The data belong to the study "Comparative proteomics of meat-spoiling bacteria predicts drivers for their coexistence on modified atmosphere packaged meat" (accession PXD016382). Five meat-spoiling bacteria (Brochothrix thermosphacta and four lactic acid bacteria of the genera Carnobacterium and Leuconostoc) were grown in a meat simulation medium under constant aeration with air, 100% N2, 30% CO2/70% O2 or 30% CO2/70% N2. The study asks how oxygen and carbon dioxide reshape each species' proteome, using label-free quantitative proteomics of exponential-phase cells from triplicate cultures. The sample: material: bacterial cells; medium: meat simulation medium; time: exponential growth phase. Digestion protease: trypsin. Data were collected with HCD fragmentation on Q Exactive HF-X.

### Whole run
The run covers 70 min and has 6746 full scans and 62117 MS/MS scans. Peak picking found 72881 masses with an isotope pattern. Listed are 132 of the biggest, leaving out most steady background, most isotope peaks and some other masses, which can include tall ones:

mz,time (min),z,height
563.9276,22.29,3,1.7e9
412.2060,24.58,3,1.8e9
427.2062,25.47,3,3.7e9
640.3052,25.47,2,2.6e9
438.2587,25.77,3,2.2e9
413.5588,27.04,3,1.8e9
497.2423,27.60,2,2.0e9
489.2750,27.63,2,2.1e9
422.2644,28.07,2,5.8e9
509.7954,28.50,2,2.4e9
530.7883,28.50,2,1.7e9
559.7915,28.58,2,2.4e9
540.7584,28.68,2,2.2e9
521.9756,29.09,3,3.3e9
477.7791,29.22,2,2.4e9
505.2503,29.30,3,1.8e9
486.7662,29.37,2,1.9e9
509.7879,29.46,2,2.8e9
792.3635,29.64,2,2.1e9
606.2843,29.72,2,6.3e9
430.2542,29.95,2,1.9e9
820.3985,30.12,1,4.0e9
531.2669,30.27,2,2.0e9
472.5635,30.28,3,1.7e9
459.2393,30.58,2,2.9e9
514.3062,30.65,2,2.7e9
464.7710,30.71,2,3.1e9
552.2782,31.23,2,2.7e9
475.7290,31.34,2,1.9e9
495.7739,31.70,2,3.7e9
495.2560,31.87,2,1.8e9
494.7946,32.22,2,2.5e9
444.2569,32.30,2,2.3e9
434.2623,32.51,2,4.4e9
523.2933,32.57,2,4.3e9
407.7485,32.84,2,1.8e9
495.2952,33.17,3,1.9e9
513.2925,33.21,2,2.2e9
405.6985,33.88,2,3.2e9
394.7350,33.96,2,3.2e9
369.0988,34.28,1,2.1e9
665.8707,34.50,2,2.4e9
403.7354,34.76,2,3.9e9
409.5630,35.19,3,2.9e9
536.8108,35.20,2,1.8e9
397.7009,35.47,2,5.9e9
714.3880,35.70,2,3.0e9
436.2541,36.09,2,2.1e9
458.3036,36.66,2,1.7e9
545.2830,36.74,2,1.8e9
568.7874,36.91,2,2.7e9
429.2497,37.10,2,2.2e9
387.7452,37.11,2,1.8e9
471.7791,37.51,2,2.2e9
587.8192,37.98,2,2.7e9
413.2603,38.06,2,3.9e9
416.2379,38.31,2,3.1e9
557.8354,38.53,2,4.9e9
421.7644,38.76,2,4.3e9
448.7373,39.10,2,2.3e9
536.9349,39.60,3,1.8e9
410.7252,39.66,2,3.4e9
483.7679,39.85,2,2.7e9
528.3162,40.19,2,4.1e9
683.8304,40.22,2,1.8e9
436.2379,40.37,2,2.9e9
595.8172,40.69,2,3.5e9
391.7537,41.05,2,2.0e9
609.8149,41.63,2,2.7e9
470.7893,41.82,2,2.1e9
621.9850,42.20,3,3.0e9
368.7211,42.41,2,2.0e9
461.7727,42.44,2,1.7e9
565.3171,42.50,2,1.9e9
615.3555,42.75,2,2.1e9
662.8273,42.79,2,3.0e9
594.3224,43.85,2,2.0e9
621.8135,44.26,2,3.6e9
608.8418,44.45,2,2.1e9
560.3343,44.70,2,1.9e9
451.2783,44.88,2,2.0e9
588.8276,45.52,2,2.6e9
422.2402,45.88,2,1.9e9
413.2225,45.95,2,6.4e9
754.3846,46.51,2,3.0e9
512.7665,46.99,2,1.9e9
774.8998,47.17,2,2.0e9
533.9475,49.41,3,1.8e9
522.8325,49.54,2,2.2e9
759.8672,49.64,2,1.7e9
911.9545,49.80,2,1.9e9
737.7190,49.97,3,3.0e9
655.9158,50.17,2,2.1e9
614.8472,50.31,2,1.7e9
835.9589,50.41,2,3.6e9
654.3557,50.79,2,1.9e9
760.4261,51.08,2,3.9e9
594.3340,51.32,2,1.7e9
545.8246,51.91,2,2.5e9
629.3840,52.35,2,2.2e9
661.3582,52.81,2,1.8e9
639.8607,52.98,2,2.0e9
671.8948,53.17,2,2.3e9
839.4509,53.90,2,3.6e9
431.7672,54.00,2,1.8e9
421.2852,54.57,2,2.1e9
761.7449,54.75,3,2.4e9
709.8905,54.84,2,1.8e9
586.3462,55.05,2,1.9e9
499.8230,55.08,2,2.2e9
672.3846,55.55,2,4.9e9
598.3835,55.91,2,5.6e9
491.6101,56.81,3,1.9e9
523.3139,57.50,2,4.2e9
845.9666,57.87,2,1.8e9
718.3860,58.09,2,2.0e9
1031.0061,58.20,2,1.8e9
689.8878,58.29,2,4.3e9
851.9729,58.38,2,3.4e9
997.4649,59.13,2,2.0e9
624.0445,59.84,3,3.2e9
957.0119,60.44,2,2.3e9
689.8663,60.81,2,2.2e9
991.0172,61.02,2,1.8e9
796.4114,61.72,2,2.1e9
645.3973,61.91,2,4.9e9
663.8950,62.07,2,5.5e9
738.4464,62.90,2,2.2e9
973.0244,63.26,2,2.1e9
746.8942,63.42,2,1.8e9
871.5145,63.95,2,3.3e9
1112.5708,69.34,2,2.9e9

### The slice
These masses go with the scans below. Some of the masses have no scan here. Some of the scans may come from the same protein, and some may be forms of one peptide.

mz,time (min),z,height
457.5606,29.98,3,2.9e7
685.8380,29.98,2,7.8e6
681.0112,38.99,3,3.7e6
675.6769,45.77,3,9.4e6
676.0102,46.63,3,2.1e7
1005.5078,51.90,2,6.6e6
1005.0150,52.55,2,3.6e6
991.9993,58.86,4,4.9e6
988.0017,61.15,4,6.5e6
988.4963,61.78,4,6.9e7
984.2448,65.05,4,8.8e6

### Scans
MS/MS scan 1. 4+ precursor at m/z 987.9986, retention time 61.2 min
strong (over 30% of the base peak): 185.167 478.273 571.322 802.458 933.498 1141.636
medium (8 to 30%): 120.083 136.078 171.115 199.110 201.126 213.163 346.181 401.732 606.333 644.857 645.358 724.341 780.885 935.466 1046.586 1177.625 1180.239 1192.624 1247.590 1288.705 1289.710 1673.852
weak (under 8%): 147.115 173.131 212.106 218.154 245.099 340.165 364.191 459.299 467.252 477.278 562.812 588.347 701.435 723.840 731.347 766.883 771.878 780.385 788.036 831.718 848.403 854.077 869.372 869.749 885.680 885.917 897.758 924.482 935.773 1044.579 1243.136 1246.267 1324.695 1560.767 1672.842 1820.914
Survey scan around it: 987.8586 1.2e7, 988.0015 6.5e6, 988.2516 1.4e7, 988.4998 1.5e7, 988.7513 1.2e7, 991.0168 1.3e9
Labelled peaks:
120.083	imm F
147.115	y1
171.115	internal-PT-CO
185.167	a2
199.110	internal-PT
213.163	b2
364.191	y3-NH3
401.732	y8 2+
467.252	y9 2+
478.273	y4
606.333	y6
802.458	y8
933.498	y9
1046.586	y10
1177.625	y11
1180.239	y32 3+
1246.267	y34 3+
1324.695	y12
Call: VLPTPMM[Oxidation]NIINGGSHADNKVDFQEFMIMPVGAPSFK, probability 0.45; else VLPTPM[Oxidation]MNIINGGSHADNKVDFQEFMIMPVGAPSFK, probability 0.45
Another precursor seems to contribute: VTYLTPNEHEFDLLFPNQTLEAGLAK (3+, m/z 987.52): b2 201.126, y2 218.154, y5 459.299, b4 477.278, y6 588.347, y10 1044.579, y11 1141.636, y12 1288.705, b14 1672.842

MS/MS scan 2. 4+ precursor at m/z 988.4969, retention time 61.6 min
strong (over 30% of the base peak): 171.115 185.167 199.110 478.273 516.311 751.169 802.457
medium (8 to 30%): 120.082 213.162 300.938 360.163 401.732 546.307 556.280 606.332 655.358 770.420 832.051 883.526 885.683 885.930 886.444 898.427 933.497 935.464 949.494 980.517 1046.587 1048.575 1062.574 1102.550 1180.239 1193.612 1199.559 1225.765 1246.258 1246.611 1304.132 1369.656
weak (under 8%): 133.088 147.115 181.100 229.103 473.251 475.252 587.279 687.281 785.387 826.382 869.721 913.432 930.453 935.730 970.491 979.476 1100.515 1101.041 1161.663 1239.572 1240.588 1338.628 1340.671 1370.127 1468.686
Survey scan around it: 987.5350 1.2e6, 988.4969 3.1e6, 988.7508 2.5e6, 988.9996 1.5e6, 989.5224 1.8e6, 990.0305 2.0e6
Labelled peaks:
120.082	imm F
147.115	y1
185.167	a2
213.162	b2
401.732	y8 2+
475.252	y9 2+
478.273	y4
587.279	internal-PMMNI
606.332	y6
802.457	y8
930.453	y16 2+
949.494	y9
980.517	b9-NH3
1062.574	y10
1193.612	y11
1246.611	y34 3+
1468.686	y27-NH3 2+
Call: VLPTPMMNIIN[Deamidated]GGSHADNKVDFQEFMIM[Oxidation]PVGAPSFK via the M+1 peak, probability 0.40; else VLPTPMMNIINGGSHADNKVDFQEFM[Oxidation]IMPVGAPSFK via the M+2 peak, probability 0.20; else VLPTPMMNIINGGSHADNKVDFQEFMIM[Oxidation]PVGAPSFK via the M+2 peak, probability 0.10; else VLPTPMMN[Deamidated]IINGGSHADNKVDFQEFMIM[Oxidation]PVGAPSFK via the M+1 peak, probability 0.10

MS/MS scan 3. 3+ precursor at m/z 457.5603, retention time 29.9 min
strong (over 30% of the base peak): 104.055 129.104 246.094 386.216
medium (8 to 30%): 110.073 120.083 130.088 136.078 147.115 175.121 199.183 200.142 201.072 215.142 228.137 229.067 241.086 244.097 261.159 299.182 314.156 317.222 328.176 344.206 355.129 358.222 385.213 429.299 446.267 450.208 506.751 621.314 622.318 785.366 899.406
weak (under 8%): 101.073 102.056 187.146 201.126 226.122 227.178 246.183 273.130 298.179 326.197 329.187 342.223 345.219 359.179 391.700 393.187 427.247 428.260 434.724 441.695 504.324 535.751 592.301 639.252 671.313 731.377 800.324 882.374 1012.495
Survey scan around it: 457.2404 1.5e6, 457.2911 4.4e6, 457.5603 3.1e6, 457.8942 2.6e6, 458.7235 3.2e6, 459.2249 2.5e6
Labelled peaks:
104.055	imm M
110.073	imm H
129.104	y1-H2O
130.088	y1-NH3
147.115	y1
229.067	b2-NH3
246.094	b2
261.159	y2
359.179	b3
393.187	y8 2+
441.695	y9-NH3 2+
450.208	y9 2+
506.751	y10 2+
671.313	y6
785.366	y8
882.374	y9-NH3
899.406	y9
1012.495	y10
Call: MNIINGGSHADNK, probability 0.99

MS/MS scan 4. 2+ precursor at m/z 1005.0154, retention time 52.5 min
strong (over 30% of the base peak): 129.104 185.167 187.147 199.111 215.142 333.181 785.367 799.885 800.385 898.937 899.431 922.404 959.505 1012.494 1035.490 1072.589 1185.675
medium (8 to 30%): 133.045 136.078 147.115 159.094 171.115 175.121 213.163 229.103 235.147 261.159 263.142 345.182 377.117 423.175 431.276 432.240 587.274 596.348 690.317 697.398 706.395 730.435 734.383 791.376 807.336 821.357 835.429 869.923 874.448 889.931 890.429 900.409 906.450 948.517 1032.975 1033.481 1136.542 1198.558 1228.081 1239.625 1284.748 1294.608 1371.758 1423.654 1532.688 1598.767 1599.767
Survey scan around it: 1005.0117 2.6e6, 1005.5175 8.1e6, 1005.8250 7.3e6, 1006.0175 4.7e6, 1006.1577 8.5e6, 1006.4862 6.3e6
Relative to scan 3, this peptide measures about 638.36 Da heavier. Recurring here: that scan's y1, y2, y8 and y10.
Labelled peaks:
129.104	y1-H2O
147.115	y1
185.167	a2
213.163	b2
261.159	y2
587.274	internal-PMMNI
785.367	y8
791.376	y15-NH3 2+
799.885	y15 2+
800.385	y15 2+ M+1
889.931	y17-H2O 2+
890.429	y17-NH3 2+
898.937	y17 2+
899.431	y17 2+ M+1
1012.494	y10
1239.625	y12
1598.767	y15
1599.767	y15 M+1
Call: VLPTPMMNIINGGSHADNK, probability 0.90

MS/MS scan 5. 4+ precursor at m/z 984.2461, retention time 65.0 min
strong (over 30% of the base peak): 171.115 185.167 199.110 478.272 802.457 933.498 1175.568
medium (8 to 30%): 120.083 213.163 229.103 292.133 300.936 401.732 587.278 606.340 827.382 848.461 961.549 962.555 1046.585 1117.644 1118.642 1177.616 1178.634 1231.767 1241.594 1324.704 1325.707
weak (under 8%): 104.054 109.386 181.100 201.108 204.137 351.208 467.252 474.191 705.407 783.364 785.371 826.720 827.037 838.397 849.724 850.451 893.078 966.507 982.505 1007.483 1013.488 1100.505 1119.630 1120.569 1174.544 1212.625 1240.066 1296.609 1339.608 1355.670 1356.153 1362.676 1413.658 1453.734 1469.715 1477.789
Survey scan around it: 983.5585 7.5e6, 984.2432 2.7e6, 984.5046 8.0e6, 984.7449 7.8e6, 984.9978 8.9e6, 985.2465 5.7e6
Labelled peaks:
104.054	imm M
120.083	imm F
171.115	internal-PT-CO
181.100	internal-PT-H2O
185.167	a2
199.110	internal-PT
201.108	internal-PM-CO
213.163	b2
229.103	internal-PM
401.732	y8 2+
467.252	y9 2+
474.191	internal-PMMN
478.272	y4
587.278	internal-PMMNI
705.407	y7
802.457	y8
933.498	y9
1046.585	y10
1177.616	y11
1324.704	y12
1325.707	y12 M+1
1453.734	y13
Call: VLPTPMMNIIN[Deamidated]GGSHADNKVDFQEFMIMPVGAPSFK, probability 0.35; else VLPTPMMNIINGGSHADN[Deamidated]KVDFQEFMIMPVGAPSFK, probability 0.10; else VLPTPMMN[Deamidated]IINGGSHADNKVDFQEFMIMPVGAPSFK, probability 0.10

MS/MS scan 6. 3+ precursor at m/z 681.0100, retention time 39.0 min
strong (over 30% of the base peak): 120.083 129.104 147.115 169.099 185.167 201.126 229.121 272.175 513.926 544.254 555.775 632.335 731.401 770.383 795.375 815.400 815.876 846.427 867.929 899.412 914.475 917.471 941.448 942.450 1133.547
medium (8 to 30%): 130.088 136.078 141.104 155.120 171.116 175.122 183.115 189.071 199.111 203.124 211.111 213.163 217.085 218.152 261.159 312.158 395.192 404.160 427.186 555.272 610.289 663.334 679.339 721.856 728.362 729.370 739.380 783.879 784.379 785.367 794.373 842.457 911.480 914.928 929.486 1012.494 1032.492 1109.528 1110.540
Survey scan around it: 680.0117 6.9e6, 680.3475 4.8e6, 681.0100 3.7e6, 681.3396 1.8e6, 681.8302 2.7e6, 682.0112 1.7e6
Compared with scan 4, the neutral mass is about 31.99 Da heavier. Recurring here: scan 4's b2, y1, y2, y8 and y10. Shifted by that mass, divided by the ion's charge: that scan's y15 2+ to 815.876, y17 2+ to 914.928.
Labelled peaks:
129.104	y1-H2O
130.088	y1-NH3
147.115	y1
185.167	a2
213.163	b2
261.159	y2
610.289	y17 3+
783.879	y15-CH4SO 2+
784.379	b7-H2O
785.367	y8
815.876	y15 2+
899.412	y9
914.928	y17 2+
1012.494	y10
Call: VLPTPM[Oxidation]M[Oxidation]NIINGGSHADNK, probability 0.90

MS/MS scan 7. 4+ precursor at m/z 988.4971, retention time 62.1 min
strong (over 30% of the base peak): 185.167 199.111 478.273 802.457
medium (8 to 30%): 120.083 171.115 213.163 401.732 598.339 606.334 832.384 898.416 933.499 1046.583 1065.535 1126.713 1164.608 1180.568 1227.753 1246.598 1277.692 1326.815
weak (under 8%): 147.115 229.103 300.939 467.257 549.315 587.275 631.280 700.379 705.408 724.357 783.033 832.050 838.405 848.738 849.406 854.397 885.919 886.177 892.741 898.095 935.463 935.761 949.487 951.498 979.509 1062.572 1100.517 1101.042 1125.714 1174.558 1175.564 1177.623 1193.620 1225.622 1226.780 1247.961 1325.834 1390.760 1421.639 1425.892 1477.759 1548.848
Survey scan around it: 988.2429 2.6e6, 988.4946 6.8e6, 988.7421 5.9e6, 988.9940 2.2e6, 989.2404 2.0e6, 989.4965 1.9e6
Labelled peaks:
120.083	imm F
147.115	y1
171.115	internal-PT-CO
185.167	a2
199.111	internal-PT
213.163	b2
229.103	internal-PM
401.732	y8 2+
467.257	y9 2+
478.273	y4
549.315	y5
587.275	internal-PMMNI
606.334	y6
705.408	y7
802.457	y8
933.499	y9
1046.583	y10
1193.620	y11
Call: VLPTPMMNIINGGSHADNKVDFQEFM[Oxidation]IMPVGAPSFK via the M+2 peak, probability 0.50; else VLPTPM[Oxidation]MNIINGGSHADNKVDFQEFMIMPVGAPSFK via the M+2 peak, probability 0.20; else VLPTPMM[Oxidation]NIINGGSHADNKVDFQEFMIMPVGAPSFK via the M+2 peak, probability 0.15

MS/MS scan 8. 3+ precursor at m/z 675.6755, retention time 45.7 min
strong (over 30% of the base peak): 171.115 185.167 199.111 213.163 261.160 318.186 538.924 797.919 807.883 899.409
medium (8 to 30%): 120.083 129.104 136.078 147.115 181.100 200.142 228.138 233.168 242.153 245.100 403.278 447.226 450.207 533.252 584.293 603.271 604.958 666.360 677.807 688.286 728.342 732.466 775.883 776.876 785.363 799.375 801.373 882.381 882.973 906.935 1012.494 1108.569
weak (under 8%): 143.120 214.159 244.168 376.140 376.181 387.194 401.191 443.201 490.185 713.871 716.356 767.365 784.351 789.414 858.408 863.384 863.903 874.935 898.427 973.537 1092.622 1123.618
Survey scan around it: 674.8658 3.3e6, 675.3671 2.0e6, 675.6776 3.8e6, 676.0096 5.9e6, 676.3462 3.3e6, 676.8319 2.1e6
Labelled peaks:
129.104	y1-H2O
147.115	y1
171.115	internal-PT-CO
181.100	internal-PT-H2O
185.167	a2
199.111	internal-PT
200.142	internal-NI-CO
213.163	b2
228.138	internal-NI
245.100	internal-PM[Oxidation]
261.160	y2
376.140	internal-PM[Oxidation]M
443.201	internal-PTPM[Oxidation]
447.226	y4
450.207	y9 2+
490.185	internal-PM[Oxidation]MN
603.271	internal-PM[Oxidation]MNI
604.958	y17 3+
688.286	internal-PTPM[Oxidation]MN
716.356	internal-PM[Oxidation]MNII
728.342	y7
775.883	y15-CH4SO 2+
785.363	y8
799.375	y15-NH3 2+
807.883	y15 2+
858.408	y16 2+
874.935	y17-CH4SO 2+
882.381	y9-NH3
898.427	y17-NH3 2+
899.409	y9
906.935	y17 2+
1012.494	y10
Call: VLPTPM[Oxidation]MNIINGGSHADNK, probability 0.50; else VLPTPMM[Oxidation]NIINGGSHADNK, probability 0.50

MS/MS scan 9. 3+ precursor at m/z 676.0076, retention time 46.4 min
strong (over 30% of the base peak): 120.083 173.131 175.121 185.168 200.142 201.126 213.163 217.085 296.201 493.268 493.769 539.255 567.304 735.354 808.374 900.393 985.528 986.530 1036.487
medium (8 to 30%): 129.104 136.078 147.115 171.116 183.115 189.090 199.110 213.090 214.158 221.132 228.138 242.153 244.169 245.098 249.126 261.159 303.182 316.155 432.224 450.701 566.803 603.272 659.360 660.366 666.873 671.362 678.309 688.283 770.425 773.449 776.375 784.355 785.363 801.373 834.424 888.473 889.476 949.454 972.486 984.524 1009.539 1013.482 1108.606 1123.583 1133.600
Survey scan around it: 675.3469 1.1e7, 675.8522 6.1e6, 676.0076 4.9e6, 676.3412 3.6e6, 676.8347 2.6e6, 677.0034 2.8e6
Labelled peaks:
129.104	y1-H2O
147.115	y1
185.168	a2
213.163	b2
261.159	y2
450.701	y9 2+
776.375	y15-CH4SO 2+
785.363	y8
808.374	y15 2+
900.393	y9
1013.482	y10
1108.606	b10-H2O
Call: VLPTPMM[Oxidation]NIIN[Deamidated]GGSHADNK, probability 0.45; else VLPTPM[Oxidation]MNIIN[Deamidated]GGSHADNK, probability 0.45

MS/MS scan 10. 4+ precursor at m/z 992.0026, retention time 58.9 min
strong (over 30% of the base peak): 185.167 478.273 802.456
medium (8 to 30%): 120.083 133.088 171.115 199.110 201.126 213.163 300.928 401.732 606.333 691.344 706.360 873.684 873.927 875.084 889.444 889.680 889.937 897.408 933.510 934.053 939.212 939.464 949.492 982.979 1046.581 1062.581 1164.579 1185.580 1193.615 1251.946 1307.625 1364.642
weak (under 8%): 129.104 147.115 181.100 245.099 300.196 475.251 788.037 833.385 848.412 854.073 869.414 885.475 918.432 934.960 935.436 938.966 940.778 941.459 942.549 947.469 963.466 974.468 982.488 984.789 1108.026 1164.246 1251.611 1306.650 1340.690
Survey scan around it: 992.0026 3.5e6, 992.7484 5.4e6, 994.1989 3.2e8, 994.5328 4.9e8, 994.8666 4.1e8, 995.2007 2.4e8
Labelled peaks:
120.083	imm F
129.104	y1-H2O
147.115	y1
171.115	internal-PT-CO
181.100	internal-PT-H2O
185.167	a2
199.110	internal-PT
213.163	b2
245.099	internal-PM[Oxidation]
401.732	y8 2+
475.251	y9 2+
478.273	y4
606.333	y6
802.456	y8
873.927	b17-H2O 2+
949.492	y9
1062.581	y10
1185.580	y32 3+
1193.615	y11
1251.611	y34 3+
1251.946	y34 3+ M+1
1340.690	y12
Call: VLPTPM[Oxidation]MNIINGGSHADNKVDFQEFMIM[Oxidation]PVGAPSFK, probability 0.40; else VLPTPMM[Oxidation]NIINGGSHADNKVDFQEFMIM[Oxidation]PVGAPSFK, probability 0.40

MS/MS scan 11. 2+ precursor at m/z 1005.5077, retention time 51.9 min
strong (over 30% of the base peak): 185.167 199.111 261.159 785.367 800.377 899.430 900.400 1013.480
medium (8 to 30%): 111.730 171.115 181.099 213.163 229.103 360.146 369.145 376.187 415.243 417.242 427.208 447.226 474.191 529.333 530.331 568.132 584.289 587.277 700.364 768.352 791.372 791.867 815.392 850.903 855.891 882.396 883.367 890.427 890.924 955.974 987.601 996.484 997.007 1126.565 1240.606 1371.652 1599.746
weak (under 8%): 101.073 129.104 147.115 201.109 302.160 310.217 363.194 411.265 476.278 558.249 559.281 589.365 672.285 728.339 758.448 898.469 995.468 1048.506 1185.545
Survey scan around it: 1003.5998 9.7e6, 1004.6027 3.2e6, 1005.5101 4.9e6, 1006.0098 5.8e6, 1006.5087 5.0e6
Against scan 4, this peptide measures about 0.98 Da heavier. The peaks in common include scan 4's b2, y1, y2 and y8. Moved by the same mass, divided by the ion's charge: scan 4's y10 to 1013.480, y12 to 1240.606, y15 to 1599.746, y15 2+ to 800.377, y17 2+ to 899.430.
Labelled peaks:
129.104	y1-H2O
147.115	y1
171.115	internal-PT-CO
181.099	internal-PT-H2O
185.167	a2
199.111	internal-PT
201.109	internal-PM-CO
213.163	b2
229.103	internal-PM
261.159	y2
310.217	b3
360.146	internal-PMM
376.187	y3
411.265	b4
427.208	internal-PTPM
447.226	y4
474.191	internal-PMMN
558.249	internal-PTPMM
584.289	y5
587.277	internal-PMMNI
700.364	internal-PMMNII
728.339	y7
785.367	y8
791.372	y15-H2O 2+
791.867	y15-NH3 2+
800.377	y15 2+
850.903	y16 2+
883.367	y9-NH3
890.427	y17-H2O 2+
890.924	y17-NH3 2+
899.430	y17 2+
900.400	y9
955.974	y18 2+
995.468	y10-H2O
1013.480	y10
1126.565	y11
1240.606	y12
1371.652	y13
1599.746	y15
Call: VLPTPMMNIIN[Deamidated]GGSHADNK, probability 0.99

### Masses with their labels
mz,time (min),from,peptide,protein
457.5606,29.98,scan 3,MNIINGGSHADNK,eno
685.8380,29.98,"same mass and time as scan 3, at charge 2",MNIINGGSHADNK,eno
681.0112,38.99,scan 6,VLPTPM[Oxidation]M[Oxidation]NIINGGSHADNK,eno
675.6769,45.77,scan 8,VLPTPM[Oxidation]MNIINGGSHADNK (site uncertain),eno
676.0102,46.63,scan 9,VLPTPMM[Oxidation]NIIN[Deamidated]GGSHADNK (site uncertain),eno
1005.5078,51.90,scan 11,VLPTPMMNIIN[Deamidated]GGSHADNK,eno
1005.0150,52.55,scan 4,VLPTPMMNIINGGSHADNK,eno
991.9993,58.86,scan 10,VLPTPM[Oxidation]MNIINGGSHADNKVDFQEFMIM[Oxidation]PVGAPSFK (site uncertain),eno
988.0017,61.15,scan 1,VLPTPMM[Oxidation]NIINGGSHADNKVDFQEFMIMPVGAPSFK (site uncertain),eno
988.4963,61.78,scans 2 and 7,VLPTPMMNIINGGSHADNKVDFQEFM[Oxidation]IMPVGAPSFK via the M+2 peak (site uncertain),eno
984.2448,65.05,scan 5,VLPTPMMNIIN[Deamidated]GGSHADNKVDFQEFMIMPVGAPSFK (only a guess),"eno, if the peptide is right"

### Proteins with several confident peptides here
- Scans 1, 3, 4, 6, 7, 8, 9, 10 and 11: 3 peptides of Enolase (eno, A0A2R7ZY60). These scans cover residues 141-176 of its 431 residues. Scans 2 and 5 may belong here too.